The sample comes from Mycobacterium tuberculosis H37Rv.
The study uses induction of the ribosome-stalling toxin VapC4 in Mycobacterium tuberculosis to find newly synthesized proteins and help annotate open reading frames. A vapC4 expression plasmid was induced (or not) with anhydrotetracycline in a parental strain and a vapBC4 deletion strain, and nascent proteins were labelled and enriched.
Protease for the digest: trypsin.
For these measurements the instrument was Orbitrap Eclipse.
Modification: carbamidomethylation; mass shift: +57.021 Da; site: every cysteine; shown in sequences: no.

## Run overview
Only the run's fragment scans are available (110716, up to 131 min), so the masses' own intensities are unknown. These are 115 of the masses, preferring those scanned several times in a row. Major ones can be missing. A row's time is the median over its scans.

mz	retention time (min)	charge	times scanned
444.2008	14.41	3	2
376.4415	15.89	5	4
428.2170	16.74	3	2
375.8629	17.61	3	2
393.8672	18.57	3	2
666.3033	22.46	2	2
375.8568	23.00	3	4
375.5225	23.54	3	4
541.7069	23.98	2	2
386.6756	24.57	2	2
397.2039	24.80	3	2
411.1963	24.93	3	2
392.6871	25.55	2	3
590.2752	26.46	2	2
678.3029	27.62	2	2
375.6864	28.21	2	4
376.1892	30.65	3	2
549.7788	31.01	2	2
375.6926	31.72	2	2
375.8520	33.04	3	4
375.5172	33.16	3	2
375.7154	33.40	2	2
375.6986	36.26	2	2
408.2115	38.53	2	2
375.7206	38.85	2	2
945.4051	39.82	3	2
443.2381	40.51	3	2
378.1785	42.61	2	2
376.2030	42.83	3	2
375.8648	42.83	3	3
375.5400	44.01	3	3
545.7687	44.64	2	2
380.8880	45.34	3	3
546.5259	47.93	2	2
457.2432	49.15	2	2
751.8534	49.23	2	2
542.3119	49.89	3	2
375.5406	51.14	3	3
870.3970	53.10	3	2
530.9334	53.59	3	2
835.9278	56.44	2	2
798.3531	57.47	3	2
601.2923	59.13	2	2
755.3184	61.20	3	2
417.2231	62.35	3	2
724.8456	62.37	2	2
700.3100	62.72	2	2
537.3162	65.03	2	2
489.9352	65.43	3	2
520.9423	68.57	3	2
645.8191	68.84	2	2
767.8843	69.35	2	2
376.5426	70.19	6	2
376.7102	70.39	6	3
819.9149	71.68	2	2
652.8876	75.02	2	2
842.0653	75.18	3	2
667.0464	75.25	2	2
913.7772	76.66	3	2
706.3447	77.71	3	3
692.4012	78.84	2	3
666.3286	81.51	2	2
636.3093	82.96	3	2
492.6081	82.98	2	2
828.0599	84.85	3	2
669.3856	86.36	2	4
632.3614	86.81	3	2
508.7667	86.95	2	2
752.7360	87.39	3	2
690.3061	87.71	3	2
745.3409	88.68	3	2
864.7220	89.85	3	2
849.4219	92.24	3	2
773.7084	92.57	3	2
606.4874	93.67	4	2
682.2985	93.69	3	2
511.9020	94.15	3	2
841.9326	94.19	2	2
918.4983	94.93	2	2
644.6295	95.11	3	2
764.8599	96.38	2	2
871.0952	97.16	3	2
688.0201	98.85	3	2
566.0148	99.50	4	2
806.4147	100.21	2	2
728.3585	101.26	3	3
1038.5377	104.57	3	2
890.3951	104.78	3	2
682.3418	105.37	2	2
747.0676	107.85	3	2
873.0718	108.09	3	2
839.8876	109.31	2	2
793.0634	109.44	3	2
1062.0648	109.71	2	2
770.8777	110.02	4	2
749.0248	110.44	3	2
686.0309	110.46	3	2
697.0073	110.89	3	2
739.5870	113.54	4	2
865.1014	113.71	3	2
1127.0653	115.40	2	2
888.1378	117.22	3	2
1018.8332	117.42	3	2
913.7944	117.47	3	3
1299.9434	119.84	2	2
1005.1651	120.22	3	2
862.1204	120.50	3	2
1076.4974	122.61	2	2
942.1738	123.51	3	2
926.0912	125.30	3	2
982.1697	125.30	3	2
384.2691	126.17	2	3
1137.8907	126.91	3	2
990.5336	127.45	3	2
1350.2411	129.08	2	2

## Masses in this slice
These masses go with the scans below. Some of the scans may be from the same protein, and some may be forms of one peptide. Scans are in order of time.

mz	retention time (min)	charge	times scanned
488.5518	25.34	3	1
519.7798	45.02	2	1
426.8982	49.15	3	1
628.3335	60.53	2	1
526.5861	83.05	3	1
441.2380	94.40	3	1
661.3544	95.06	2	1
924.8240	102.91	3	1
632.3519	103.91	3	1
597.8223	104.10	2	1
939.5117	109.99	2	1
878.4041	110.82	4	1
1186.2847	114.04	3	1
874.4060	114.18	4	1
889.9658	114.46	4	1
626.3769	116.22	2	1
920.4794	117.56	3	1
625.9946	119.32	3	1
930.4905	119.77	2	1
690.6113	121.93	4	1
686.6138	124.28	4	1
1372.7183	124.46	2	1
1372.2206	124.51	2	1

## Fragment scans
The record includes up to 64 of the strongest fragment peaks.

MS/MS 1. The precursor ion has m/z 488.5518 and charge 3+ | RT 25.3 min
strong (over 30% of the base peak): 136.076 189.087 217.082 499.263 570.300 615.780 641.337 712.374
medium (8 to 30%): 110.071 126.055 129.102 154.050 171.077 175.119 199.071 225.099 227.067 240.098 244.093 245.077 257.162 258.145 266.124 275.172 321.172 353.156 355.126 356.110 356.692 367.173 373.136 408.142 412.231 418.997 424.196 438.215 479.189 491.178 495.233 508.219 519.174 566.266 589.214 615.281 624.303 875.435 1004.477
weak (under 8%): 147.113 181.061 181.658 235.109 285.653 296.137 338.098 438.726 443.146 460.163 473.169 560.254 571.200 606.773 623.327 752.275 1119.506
Peak annotations: 110.07 (immonium H), 129.10 (y1-H2O), 136.08 (immonium Y), 147.11 (y1), 189.09 (a2), 199.07 (b2-H2O), 217.08 (b2), 225.10 (internal SH), 227.07 (internal DE-H2O), 235.11 (internal YA), 244.09 (internal QD), 245.08 (internal DE), 257.16 (y2-H2O), 258.15 (y2-NH3), 266.12 (internal HQ), 275.17 (y2), 285.65 (y5++), 296.14 (internal ASH), 321.17 (y6++), 353.16 (internal SHQ), 355.13 (internal EQD-H2O), 356.69 (y7++), 367.17 (internal AASH), 373.14 (internal EQD), 408.14 (internal DEY), 412.23 (y3), 424.20 (internal ASHQ), 443.15 (b4-NH3), 499.26 (y4), 560.25 (y10++), 570.30 (y5), 571.20 (b5-H2O), 589.21 (b5), 615.28 (y11-H2O++), 615.78 (y11-NH3++), 623.33 (y6-H2O), 641.34 (y6), 712.37 (y7), 752.28 (b6), 875.44 (y8), 1004.48 (y9), 1119.51 (y10)
Assignment: SEQDEYAAASHQK
Probability correct: 99%

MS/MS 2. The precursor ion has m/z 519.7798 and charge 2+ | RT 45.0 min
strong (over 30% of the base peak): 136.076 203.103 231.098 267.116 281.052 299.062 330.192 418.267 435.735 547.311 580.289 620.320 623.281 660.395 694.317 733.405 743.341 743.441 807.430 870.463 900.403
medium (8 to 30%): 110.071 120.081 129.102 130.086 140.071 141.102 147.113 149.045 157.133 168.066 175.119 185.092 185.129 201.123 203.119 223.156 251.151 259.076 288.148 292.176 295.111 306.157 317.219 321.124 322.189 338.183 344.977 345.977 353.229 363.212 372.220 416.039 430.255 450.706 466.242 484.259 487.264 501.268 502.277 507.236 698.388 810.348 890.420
Peak annotations: 110.07 (immonium H), 141.10 (a2), 175.12 (y1), 288.15 (b3-H2O), 306.16 (b3), 435.74 (y7++), 484.26 (y8++), 507.24 (y4), 620.32 (y5), 733.41 (y6), 870.46 (y7)
Assignment: APHLLMNSR
Probability correct: 99%

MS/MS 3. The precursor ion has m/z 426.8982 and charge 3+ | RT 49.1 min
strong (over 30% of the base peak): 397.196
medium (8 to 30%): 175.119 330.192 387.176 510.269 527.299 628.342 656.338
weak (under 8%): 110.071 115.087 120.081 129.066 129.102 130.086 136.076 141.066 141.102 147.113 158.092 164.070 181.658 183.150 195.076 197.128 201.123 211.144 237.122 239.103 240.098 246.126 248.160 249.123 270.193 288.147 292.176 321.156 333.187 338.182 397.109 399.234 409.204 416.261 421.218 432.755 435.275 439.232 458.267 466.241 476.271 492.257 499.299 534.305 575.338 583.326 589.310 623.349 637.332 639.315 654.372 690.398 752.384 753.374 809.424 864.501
Peak annotations: 136.08 (immonium Y), 158.09 (y1-NH3), 175.12 (y1), 321.16 (y2-NH3), 338.18 (y2), 399.23 (internal RLE), 421.22 (p-NH3+++), 439.23 (y3), 492.26 (y4-H2O), 499.30 (a5), 510.27 (y4), 527.30 (b5), 623.35 (y5), 628.34 (a6), 639.32 (b6-NH3), 656.34 (b6), 752.38 (y6), 809.42 (y7)
Assignment: ARLEGEIATYR
Probability correct: 99%

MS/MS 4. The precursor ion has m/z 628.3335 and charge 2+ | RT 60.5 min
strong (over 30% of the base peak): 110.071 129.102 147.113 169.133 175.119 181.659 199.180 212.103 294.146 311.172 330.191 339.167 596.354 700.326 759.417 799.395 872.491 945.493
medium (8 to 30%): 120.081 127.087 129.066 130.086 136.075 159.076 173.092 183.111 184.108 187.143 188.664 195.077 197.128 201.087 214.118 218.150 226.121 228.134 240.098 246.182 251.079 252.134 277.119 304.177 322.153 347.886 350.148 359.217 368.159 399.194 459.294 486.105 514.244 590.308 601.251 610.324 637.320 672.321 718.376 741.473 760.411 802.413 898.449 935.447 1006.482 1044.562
Peak annotations: 110.07 (immonium H), 129.10 (y1-H2O), 130.09 (y1-NH3), 136.08 (immonium Y), 147.11 (y1), 184.11 (a2), 195.08 (b2-NH3), 212.10 (b2), 246.18 (y2), 294.15 (b3-NH3), 311.17 (b3), 399.19 (b6++), 459.29 (y4), 514.24 (internal YHNV), 596.35 (y5), 601.25 (internal WYHN), 759.42 (y6), 945.49 (y7), 1044.56 (y8)
Assignment: NPVWYHNVVK
Probability correct: 99%

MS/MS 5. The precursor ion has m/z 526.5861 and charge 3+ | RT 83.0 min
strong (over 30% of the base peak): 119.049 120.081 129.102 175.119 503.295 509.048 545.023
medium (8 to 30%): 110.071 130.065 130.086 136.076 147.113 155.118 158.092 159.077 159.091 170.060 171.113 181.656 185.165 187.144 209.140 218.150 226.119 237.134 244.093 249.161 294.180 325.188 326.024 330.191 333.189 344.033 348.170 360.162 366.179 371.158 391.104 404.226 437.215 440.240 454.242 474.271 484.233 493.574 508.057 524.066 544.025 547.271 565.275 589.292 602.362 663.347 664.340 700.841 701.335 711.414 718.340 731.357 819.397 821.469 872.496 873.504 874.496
Peak annotations: 120.08 (immonium F), 158.09 (y1-NH3), 159.08 (b2), 175.12 (y1), 371.16 (b4), 474.27 (y4), 484.23 (b5), 589.29 (y5), 701.34 (y12-H2O++), 718.34 (y6), 819.40 (y7)
Assignment: TGDPLQFTEDEGIR
Probability correct: 90%
Another precursor seems to contribute: HVEAQVIADQHGNVVVAGTR, 4+, precursor 525.78. Ions: 237.13 (b2), 333.19 (y3), 366.18 (b3), 404.23 (y4), 437.22 (b4), 503.30 (y5), 565.28 (b5), 602.36 (y6), 664.34 (b6), 872.50 (y9)

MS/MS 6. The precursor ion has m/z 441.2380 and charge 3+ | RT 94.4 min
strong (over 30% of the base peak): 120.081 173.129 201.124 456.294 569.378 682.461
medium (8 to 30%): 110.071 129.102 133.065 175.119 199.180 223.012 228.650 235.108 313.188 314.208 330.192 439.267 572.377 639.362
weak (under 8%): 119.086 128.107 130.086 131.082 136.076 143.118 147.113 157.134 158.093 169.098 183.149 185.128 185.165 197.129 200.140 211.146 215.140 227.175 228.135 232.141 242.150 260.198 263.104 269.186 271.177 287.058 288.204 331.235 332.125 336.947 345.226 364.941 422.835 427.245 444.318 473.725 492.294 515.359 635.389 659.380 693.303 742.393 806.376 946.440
Peak annotations: 120.08 (immonium F), 129.10 (y1-H2O), 130.09 (y1-NH3), 147.11 (y1), 235.11 (a2), 260.20 (y2), 263.10 (b2), 314.21 (y3-NH3), 331.24 (y3), 332.13 (b3-H2O), 444.32 (y4), 515.36 (y5), 572.38 (y6)
Assignment: DFSASELGAIAIK
Probability correct: 99%

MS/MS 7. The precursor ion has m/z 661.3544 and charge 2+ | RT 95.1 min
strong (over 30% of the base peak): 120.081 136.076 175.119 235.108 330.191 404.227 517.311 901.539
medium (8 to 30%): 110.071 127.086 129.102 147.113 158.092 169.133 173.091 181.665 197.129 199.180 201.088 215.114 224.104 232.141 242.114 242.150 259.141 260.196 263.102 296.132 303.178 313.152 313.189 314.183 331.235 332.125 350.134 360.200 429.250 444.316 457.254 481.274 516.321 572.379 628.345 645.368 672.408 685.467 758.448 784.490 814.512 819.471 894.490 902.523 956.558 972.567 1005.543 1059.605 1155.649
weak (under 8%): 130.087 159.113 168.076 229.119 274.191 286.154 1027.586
Same neutral mass as scan 6, at another charge. Shared peaks include scan 6's b2, y1, y2, y3, y4 and y6.
Peak annotations: 120.08 (immonium F), 129.10 (y1-H2O), 130.09 (y1-NH3), 147.11 (y1), 235.11 (a2), 242.15 (internal LGA), 260.20 (y2), 263.10 (b2), 313.19 (internal GAIA), 331.24 (y3), 332.13 (b3-H2O), 350.13 (b3), 444.32 (y4), 572.38 (y6), 685.47 (y7), 814.51 (y8), 901.54 (y9), 972.57 (y10), 1059.61 (y11)
Assignment: DFSASELGAIAIK
Probability correct: 99%

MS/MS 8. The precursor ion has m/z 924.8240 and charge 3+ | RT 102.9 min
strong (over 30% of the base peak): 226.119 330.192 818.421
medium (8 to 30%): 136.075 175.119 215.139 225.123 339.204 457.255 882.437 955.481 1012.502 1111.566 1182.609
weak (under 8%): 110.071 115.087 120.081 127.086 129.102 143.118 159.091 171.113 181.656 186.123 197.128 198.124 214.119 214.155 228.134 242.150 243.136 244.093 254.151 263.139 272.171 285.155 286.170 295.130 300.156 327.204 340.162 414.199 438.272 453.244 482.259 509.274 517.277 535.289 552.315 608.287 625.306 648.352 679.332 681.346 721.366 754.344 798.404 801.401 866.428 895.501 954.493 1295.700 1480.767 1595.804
Peak annotations: 110.07 (immonium H), 175.12 (y1), 215.14 (a2), 225.12 (b2-H2O), 228.13 (internal AVG), 242.15 (internal GAI), 243.14 (b2), 285.16 (internal GLN), 300.16 (b3), 327.20 (internal IVN), 339.20 (internal PQI), 340.16 (internal NPQ), 438.27 (internal PQIV), 453.24 (internal LNPQ), 509.27 (b5-H2O), 552.32 (internal PQIVN), 608.29 (y6), 648.35 (y13++), 721.37 (y7), 798.40 (y17++), 801.40 (y8-NH3), 818.42 (y8), 954.49 (y20++), 955.48 (y9), 1012.50 (y10), 1111.57 (y11), 1182.61 (y12), 1295.70 (y13), 1480.77 (y16), 1595.80 (y17)
Assignment: ELGLNPQIVNVN(+0.98)GGAIAVGHPLGMSGTR
Probability correct: 98%

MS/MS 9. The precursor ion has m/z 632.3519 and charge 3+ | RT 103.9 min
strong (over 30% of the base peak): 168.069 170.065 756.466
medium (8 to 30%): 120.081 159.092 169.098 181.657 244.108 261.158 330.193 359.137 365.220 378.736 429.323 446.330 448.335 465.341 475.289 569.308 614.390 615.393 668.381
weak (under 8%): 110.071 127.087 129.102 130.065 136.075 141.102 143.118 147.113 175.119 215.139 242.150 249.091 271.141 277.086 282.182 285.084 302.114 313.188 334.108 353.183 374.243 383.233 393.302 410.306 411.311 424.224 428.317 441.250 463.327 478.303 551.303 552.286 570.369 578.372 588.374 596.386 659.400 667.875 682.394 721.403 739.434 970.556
Peak annotations: 129.10 (y1-H2O), 147.11 (y1), 159.09 (immonium W), 242.15 (internal AAV), 261.16 (y2), 271.14 (b3), 282.18 (internal PAL), 313.19 (internal AAVA), 353.18 (b4-NH3), 359.14 (internal GWD), 374.24 (y3), 378.74 (y7++), 383.23 (internal PALT), 424.22 (b5-NH3), 441.25 (b5), 475.29 (y4), 551.30 (b7-H2O), 552.29 (b7-NH3), 569.31 (b7), 570.37 (y5-H2O), 588.37 (y5), 682.39 (b8), 721.40 (b9-H2O), 739.43 (y7-NH3), 756.47 (y7), 970.56 (y9)
Assignment: QAAVAAGIGWDVPALTINK
Probability correct: 99%

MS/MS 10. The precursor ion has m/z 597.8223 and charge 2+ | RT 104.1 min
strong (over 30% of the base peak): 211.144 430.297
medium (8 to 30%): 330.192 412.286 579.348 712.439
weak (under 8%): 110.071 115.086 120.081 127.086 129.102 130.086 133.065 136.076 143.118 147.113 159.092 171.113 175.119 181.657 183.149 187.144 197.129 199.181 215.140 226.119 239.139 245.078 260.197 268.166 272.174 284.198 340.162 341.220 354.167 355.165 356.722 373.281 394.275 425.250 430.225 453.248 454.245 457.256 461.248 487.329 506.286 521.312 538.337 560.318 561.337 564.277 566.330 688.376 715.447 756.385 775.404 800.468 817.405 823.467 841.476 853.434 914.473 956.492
Peak annotations: none made
Assignment: unidentified

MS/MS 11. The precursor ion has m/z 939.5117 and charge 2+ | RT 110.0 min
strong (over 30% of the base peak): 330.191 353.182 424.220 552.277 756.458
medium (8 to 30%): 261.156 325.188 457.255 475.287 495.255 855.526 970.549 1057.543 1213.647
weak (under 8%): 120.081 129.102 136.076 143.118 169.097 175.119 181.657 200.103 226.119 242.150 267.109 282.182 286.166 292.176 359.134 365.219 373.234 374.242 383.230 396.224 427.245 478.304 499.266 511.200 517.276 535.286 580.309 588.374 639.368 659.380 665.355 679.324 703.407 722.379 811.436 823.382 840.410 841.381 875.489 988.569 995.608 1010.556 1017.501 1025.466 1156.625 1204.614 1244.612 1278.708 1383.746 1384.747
Relative to scan 9, the neutral mass is about 17.03 Da lighter. Recurring here: that scan's y2, y3, y4, y5, y7 and y9. Shifted by that mass: scan 9's b5 to 424.22, b7 to 552.28, b8 to 665.36.
Peak annotations: 129.10 (y1-H2O), 169.10 (internal PA), 200.10 (internal AAG), 226.12 (a3), 242.15 (internal AAV), 261.16 (y2), 282.18 (internal PAL), 325.19 (a4), 353.18 (b4), 359.13 (internal GWD), 374.24 (y3), 383.23 (internal PALT), 396.22 (a5), 424.22 (b5), 475.29 (y4), 495.26 (b6), 552.28 (b7), 588.37 (y5), 665.36 (b8), 722.38 (b9), 756.46 (y7), 855.53 (y8), 875.49 (y18-NH3++), 970.55 (y9), 1156.63 (y10), 1213.65 (y11), 1383.75 (y13), 1384.75 (y13 iso1)
Assignment: (-17.03)-QAAVAAGIGWDVPALTINK
Probability correct: 99%

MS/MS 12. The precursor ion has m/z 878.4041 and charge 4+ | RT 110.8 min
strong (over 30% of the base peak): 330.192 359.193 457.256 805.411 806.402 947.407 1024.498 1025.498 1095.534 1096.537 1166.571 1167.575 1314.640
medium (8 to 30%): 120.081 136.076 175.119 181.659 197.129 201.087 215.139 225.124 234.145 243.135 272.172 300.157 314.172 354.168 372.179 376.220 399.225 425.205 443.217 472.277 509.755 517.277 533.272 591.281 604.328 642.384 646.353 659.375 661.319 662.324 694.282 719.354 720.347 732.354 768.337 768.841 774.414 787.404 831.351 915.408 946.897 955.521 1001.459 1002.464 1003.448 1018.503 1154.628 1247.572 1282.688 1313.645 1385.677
Peak annotations: 120.08 (immonium F), 136.08 (immonium Y), 175.12 (y1), 509.76 (y9++), 533.27 (y4), 646.35 (y5), 774.41 (y7), 1001.46 (b18++), 1018.50 (y9)
Assignment: YGDVTVLDHMAYDGLHDVFTDQPM(+15.99)GALTEQR
Probability correct: 60%
Another precursor seems to contribute: ELEAFAAFASDLDAASK, 2+, precursor 878.42. Ions: 234.15 (y2), 243.14 (b2), 372.18 (b3), 376.22 (y4), 443.22 (b4), 604.33 (y6), 661.32 (b6), 732.35 (b7), 1024.50 (y10), 1095.53 (y11), 1166.57 (y12), 1313.65 (y13)

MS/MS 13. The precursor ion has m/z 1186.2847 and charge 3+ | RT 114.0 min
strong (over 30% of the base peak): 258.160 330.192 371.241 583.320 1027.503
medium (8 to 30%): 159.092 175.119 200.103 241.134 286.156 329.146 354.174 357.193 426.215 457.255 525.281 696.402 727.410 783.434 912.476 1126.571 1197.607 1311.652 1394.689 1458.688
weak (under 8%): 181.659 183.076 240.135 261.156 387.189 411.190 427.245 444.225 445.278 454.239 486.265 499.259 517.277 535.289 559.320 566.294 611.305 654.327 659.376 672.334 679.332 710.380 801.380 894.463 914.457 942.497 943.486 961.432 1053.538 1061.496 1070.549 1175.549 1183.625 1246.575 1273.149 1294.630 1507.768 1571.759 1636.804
Peak annotations: 159.09 (immonium W), 183.08 (b2-NH3), 200.10 (b2), 261.16 (y2), 329.15 (b3), 445.28 (y4), 499.26 (b5), 559.32 (y5), 583.32 (y11-H2O++), 710.38 (y7-NH3), 727.41 (y7), 942.50 (y9), 1053.54 (y10-NH3), 1070.55 (y10), 1273.15 (y26++)
Assignment: AQELGLTWLAEIGAHGVVAGPDSTLQSQPANAINK
Probability correct: 90%
Another precursor seems to contribute: WVASVEELM(+15.99)NAVDESIPDPVR, 2+, precursor 1186.58. Ions: 175.12 (y1), 286.16 (b2), 357.19 (b3), 371.24 (y3), 444.23 (b4), 486.27 (y4), 672.33 (b6), 696.40 (y6), 783.43 (y7), 801.38 (b7), 912.48 (y8), 914.46 (b8), 1027.50 (y9), 1061.50 (b9), 1126.57 (y10), 1175.55 (b10), 1197.61 (y11), 1246.58 (b11), 1311.65 (y12), 1458.69 (y13)

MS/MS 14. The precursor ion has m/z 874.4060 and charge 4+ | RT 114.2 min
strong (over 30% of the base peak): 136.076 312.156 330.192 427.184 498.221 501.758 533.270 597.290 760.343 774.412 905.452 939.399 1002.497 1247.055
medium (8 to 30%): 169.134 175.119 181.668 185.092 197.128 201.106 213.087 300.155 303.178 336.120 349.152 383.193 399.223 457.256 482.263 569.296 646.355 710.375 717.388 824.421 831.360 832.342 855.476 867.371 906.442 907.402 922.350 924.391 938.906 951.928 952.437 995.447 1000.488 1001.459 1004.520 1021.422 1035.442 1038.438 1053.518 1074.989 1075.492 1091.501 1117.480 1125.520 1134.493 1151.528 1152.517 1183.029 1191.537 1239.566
Peak annotations: 136.08 (immonium Y), 175.12 (y1), 303.18 (y2), 336.12 (b3), 501.76 (y9++), 533.27 (y4), 646.36 (y5), 717.39 (y6), 760.34 (b14-H2O++), 774.41 (y7), 905.45 (y8), 951.93 (b17++), 952.44 (b17++ iso1), 1000.49 (b9), 1001.46 (b18++), 1002.50 (y9), 1074.99 (b19++), 1075.49 (b19++ iso1), 1125.52 (b20++), 1183.03 (b21++), 1239.57 (y22-NH3++), 1247.06 (b22++)
Assignment: YGDVTVLDHMAYDGLHDVFTDQPMGALTEQR
Probability correct: 99%

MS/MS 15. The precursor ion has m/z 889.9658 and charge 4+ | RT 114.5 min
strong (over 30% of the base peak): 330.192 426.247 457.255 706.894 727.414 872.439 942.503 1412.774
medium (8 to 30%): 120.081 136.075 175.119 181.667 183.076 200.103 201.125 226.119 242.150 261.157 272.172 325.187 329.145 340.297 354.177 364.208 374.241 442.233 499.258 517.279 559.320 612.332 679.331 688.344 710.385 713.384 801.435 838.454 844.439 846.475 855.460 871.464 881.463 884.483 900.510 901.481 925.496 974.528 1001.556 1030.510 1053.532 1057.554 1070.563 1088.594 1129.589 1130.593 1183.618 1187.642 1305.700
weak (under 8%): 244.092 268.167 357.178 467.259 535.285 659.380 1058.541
The same neutral mass as scan 13, in a different charge state and at about the same time. Shared peaks include scan 13's b2, b3, b5, y2, y5, y7, y9 and y10.
Peak annotations: 183.08 (b2-NH3), 200.10 (b2), 226.12 (internal AGP), 242.15 (internal IGA), 261.16 (y2), 325.19 (internal VAGP), 329.15 (b3), 354.18 (internal PANA), 364.21 (y7++), 374.24 (y3), 442.23 (b4), 467.26 (internal PANAI), 499.26 (b5), 559.32 (y5), 612.33 (b6), 710.39 (y7-NH3), 713.38 (b7), 727.41 (y7), 838.45 (y8-NH3), 855.46 (y8), 881.46 (b8-H2O), 942.50 (y9), 1053.53 (y10-NH3), 1070.56 (y10)
Assignment: AQELGLTWLAEIGAHGVVAGPDSTLQSQPANAINK
Probability correct: 90%

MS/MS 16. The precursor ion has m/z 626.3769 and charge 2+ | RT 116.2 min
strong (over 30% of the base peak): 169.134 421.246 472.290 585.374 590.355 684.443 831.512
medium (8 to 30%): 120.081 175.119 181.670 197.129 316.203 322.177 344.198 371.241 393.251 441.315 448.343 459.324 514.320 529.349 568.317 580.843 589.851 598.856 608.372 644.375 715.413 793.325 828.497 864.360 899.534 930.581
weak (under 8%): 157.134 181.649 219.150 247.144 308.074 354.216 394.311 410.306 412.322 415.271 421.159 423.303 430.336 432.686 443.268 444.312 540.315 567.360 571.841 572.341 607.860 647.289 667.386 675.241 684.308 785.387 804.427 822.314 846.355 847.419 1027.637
Peak annotations: 120.08 (immonium F), 175.12 (y1), 197.13 (a2), 219.15 (internal VF-CO), 247.14 (internal VF), 322.18 (b3), 344.20 (internal PVF), 354.22 (y3-NH3), 371.24 (y3), 393.25 (a4), 421.25 (b4), 443.27 (internal PVFV), 472.29 (y4), 514.32 (y9++), 567.36 (y5-H2O), 568.32 (b5), 585.37 (y5), 667.39 (b6), 684.44 (y6), 831.51 (y7), 930.58 (y8), 1027.64 (y9)
Assignment: (-17.03)-QIPVFVLTPVR
Probability correct: 99%
Another precursor seems to contribute: M(+15.99)CLSGIDAIALADQLIR, 3+, precursor 625.99. Ions: 308.07 (b2), 421.16 (b3), 529.35 (y4), 644.38 (y5), 715.41 (y6), 793.33 (b7), 828.50 (y7), 864.36 (b8), 899.53 (y8)

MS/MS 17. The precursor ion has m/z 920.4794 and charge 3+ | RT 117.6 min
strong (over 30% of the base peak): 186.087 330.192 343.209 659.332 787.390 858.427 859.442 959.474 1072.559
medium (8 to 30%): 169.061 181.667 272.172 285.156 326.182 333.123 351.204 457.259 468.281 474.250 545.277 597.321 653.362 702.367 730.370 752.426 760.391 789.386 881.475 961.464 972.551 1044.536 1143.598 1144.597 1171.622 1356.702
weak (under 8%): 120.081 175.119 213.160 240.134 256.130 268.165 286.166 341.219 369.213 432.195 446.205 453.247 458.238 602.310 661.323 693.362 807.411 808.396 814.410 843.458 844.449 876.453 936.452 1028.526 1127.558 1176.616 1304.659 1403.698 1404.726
Peak annotations: 169.06 (b2-NH3), 175.12 (y1), 186.09 (b2), 213.16 (internal LV), 256.13 (internal PAS), 268.17 (internal VPA), 285.16 (b3), 326.18 (y3-NH3), 333.12 (internal M(+15.99)GQ), 341.22 (internal QVL), 343.21 (y3), 369.21 (internal PASL), 432.20 (internal M(+15.99)GQV), 446.21 (internal IM(+15.99)GQ), 453.25 (b5), 468.28 (internal PASLV), 474.25 (y4), 597.32 (internal PASLVE), 602.31 (y5), 653.36 (b7), 659.33 (y6), 730.37 (y7), 752.43 (b8), 787.39 (y8), 858.43 (y9), 881.48 (b9), 959.47 (y10), 1044.54 (b10), 1072.56 (y11), 1143.60 (b11), 1144.60 (b11 iso1), 1171.62 (y12), 1356.70 (y14)
Assignment: ANVPASLVEYVIM(+15.99)GQVLTAGAGQMPAR
Probability correct: 99%

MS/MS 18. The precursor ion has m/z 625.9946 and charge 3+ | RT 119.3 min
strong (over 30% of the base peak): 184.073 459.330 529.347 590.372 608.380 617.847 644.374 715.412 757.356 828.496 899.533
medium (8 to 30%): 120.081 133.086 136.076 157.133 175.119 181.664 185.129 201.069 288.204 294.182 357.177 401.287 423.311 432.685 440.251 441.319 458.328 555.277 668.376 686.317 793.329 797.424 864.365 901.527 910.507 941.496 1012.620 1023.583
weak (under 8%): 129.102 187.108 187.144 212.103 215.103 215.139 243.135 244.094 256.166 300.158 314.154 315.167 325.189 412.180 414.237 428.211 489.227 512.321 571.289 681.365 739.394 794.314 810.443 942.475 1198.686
Peak annotations: 175.12 (y1), 256.17 (internal AIA), 288.20 (y2), 300.16 (internal IDA), 357.18 (internal DQL), 401.29 (y3), 512.32 (y4-NH3), 529.35 (y4), 644.37 (y5), 715.41 (y6), 793.33 (b7), 828.50 (y7), 864.37 (b8), 899.53 (y8), 1012.62 (y9), 1198.69 (y11)
Assignment: M(+15.99)CLSGIDAIALADQLIR
Probability correct: 99%

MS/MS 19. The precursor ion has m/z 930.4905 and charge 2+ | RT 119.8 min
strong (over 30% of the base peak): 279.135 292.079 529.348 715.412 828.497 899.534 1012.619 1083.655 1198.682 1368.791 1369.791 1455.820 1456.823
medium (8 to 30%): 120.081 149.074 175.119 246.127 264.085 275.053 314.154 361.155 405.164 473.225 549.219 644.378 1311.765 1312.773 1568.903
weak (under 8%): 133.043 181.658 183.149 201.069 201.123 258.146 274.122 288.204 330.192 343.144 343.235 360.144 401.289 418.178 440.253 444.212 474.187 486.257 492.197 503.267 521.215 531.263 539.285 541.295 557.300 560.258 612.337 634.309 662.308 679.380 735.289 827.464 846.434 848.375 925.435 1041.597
Compared with scan 18, the neutral mass is about 16.00 Da lighter. The peaks in common include that scan's y3, y4, y5, y6, y7, y8, y9 and y11. Moved by the same mass: scan 18's b8 to 848.38.
Peak annotations: 133.04 (immonium C(cam)), 175.12 (y1), 201.12 (internal LS), 246.13 (internal CL-CO), 258.15 (internal LSG), 264.09 (a2), 274.12 (internal CL), 288.20 (y2), 292.08 (b2), 343.14 (internal CLS-H2O), 361.16 (internal CLS), 401.29 (y3), 405.16 (b3), 418.18 (internal CLSG), 474.19 (b4-H2O), 492.20 (b4), 529.35 (y4), 549.22 (b5), 634.31 (a6), 644.38 (y5), 662.31 (b6), 715.41 (y6), 828.50 (y7), 848.38 (b8), 899.53 (y8), 1012.62 (y9), 1083.66 (y10), 1198.68 (y11), 1311.77 (y12), 1312.77 (y12 iso1), 1368.79 (y13), 1369.79 (y13 iso1), 1455.82 (y14), 1456.82 (y14 iso1), 1568.90 (y15)
Assignment: MCLSGIDAIALADQLIR
Probability correct: 99%

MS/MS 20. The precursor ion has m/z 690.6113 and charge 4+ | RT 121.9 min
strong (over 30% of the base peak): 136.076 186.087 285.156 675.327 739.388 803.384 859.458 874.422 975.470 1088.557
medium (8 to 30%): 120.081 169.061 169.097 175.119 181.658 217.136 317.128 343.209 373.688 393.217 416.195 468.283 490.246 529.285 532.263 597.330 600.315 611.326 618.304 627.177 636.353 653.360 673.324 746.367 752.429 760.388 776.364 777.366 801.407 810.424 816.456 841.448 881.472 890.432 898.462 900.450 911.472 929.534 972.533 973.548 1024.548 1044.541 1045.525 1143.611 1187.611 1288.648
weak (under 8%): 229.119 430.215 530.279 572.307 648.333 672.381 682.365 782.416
The same neutral mass as scan 17, in a different charge state, but 4 min later. A modification may sit on another residue here, which would move the fragments between the two sites. The peaks in common include scan 17's b3, b7, b8, b9, b10, b11, y1 and y3.
Peak annotations: 136.08 (immonium Y), 169.06 (b2-NH3), 169.10 (internal PA), 175.12 (y1), 186.09 (b2), 229.12 (internal VE), 285.16 (b3), 317.13 (internal MGQ), 343.21 (y3), 373.69 (y7++), 416.20 (internal MGQV), 430.22 (internal IMGQ), 468.28 (internal PASLV), 490.25 (y4), 597.33 (internal PASLVE), 611.33 (y6-CH4SO), 618.30 (y5), 653.36 (b7), 675.33 (y6), 682.37 (y7-CH4SO), 739.39 (y8-CH4SO), 746.37 (y7), 752.43 (b8), 803.38 (y8), 810.42 (y9-CH4SO), 874.42 (y9), 881.47 (b9), 911.47 (y10-CH4SO), 975.47 (y10), 1044.54 (b10), 1045.53 (y20-NH3++), 1088.56 (y11), 1143.61 (b11), 1187.61 (y12)
Assignment: ANVPASLVEYVIMGQVLTAGAGQM(+15.99)PAR
Probability correct: 99%

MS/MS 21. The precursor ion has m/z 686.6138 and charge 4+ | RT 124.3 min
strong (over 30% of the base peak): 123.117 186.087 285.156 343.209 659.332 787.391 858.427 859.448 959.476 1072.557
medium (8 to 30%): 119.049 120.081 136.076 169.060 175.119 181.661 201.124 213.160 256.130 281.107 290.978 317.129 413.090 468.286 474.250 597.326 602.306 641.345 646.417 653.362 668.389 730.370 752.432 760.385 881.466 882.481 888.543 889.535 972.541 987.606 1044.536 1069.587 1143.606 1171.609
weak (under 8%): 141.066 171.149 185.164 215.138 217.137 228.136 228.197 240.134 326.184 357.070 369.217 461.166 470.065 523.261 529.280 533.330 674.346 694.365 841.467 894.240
Compared with scan 20, this peptide measures about 15.99 Da lighter. The peaks in common include scan 20's b3, b7, b8, b9, b10, b11, y1 and y3. Shifted by that mass: scan 20's y4 to 474.25, y5 to 602.31, y6 to 659.33, y7 to 730.37, y8 to 787.39.
Peak annotations: 136.08 (immonium Y), 169.06 (b2-NH3), 175.12 (y1), 186.09 (b2), 201.12 (internal SL), 215.14 (internal LT), 228.14 (internal QV), 256.13 (internal PAS), 285.16 (b3), 317.13 (internal MGQ), 326.18 (y3-NH3), 343.21 (y3), 474.25 (y4), 597.33 (internal PASLVE), 602.31 (y5), 641.35 (y13-H2O++), 653.36 (b7), 659.33 (y6), 730.37 (y7), 752.43 (b8), 787.39 (y8), 858.43 (y9), 881.47 (b9), 959.48 (y10), 1044.54 (b10), 1072.56 (y11), 1143.61 (b11)
Assignment: ANVPASLVEYVIMGQVLTAGAGQMPAR
Probability correct: 99%
Another precursor seems to contribute: VLVVDDEANIVELLSVSLK, 3+, precursor 685.72. Ions: 213.16 (b2), 533.33 (y5), 646.42 (y6), 888.54 (y8), 987.61 (y9)

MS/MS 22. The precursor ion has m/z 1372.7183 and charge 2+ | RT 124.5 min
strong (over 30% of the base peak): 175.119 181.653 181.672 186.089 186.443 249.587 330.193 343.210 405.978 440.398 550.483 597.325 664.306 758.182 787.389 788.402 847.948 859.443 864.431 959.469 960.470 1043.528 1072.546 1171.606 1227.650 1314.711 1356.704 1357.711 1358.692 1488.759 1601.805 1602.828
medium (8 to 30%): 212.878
Peak annotations: 175.12 (y1), 186.09 (b2), 343.21 (y3), 597.33 (internal PASLVE), 787.39 (y8), 864.43 (b9-NH3), 959.47 (y10), 960.47 (y10 iso1), 1072.55 (y11), 1171.61 (y12), 1356.70 (y14), 1357.71 (y14 iso1)
Assignment: ANVPASLVEYVIMGQVLTAGAGQMPAR selected as M+1
Probability correct: 90%

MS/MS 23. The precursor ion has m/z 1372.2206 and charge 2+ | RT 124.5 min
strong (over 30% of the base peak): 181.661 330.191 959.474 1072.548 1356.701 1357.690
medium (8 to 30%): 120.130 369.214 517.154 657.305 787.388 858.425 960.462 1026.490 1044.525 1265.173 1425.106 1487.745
Same neutral mass as scan 21, at another charge and at about the same time. Recurring here: that scan's b10, y8, y9, y10 and y11.
Peak annotations: 369.21 (internal PASL), 787.39 (y8), 858.43 (y9), 959.47 (y10), 1044.53 (b10), 1072.55 (y11), 1356.70 (y14), 1487.75 (y15)
Assignment: ANVPASLVEYVIMGQVLTAGAGQMPAR
Probability correct: 90%

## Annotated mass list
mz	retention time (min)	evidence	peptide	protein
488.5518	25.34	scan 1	SEQDEYAAASHQK	fadA4
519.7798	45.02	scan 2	APHLLMNSR	fadA4
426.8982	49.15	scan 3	ARLEGEIATYR	-
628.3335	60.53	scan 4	NPVWYHNVVK	Rv1558
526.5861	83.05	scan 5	TGDPLQFTEDEGIR	fadA4
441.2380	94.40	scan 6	DFSASELGAIAIK	fadA4
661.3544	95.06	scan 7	DFSASELGAIAIK	fadA4
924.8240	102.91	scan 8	ELGLNPQIVNVN(+0.98)GGAIAVGHPLGMSGTR	fadA4
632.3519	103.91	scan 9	QAAVAAGIGWDVPALTINK	fadA4
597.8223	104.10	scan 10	unassigned	-
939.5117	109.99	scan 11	(-17.03)-QAAVAAGIGWDVPALTINK	fadA4
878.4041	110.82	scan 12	YGDVTVLDHMAYDGLHDVFTDQPM(+15.99)GALTEQR (uncertain)	fadA4, if the peptide is right
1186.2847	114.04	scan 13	AQELGLTWLAEIGAHGVVAGPDSTLQSQPANAINK	fadA4
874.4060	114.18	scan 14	YGDVTVLDHMAYDGLHDVFTDQPMGALTEQR	fadA4
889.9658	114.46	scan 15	AQELGLTWLAEIGAHGVVAGPDSTLQSQPANAINK	fadA4
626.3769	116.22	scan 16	(-17.03)-QIPVFVLTPVR	Rv1558
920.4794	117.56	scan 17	ANVPASLVEYVIM(+15.99)GQVLTAGAGQMPAR	fadA4
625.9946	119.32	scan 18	M(+15.99)CLSGIDAIALADQLIR	fadA4
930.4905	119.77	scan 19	MCLSGIDAIALADQLIR	fadA4
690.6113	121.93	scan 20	ANVPASLVEYVIMGQVLTAGAGQM(+15.99)PAR	fadA4
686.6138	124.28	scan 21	ANVPASLVEYVIMGQVLTAGAGQMPAR	fadA4
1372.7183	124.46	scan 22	ANVPASLVEYVIMGQVLTAGAGQMPAR selected as M+1	fadA4
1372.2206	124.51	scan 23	ANVPASLVEYVIMGQVLTAGAGQMPAR	fadA4

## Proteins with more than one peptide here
- Scans 1, 2, 5, 6, 7, 8, 9, 11, 13, 14, 15, 17, 18, 19, 20, 21, 22 and 23: 10 peptides of Probable acetyl-CoA acetyltransferase (fadA4, P9WG69). These scans cover residues 23-35, 41-103, 121-129, 134-164, 173-185, 208-221, 265-299 and 330-357 of its 393 residues. Scan 12 may belong here too.
- Scans 4 and 16: 2 peptides of F420H(2)-dependent quinone reductase Rv1558 (Rv1558, P9WP11). These scans cover residues 77-86 and 135-145 of its 148 residues.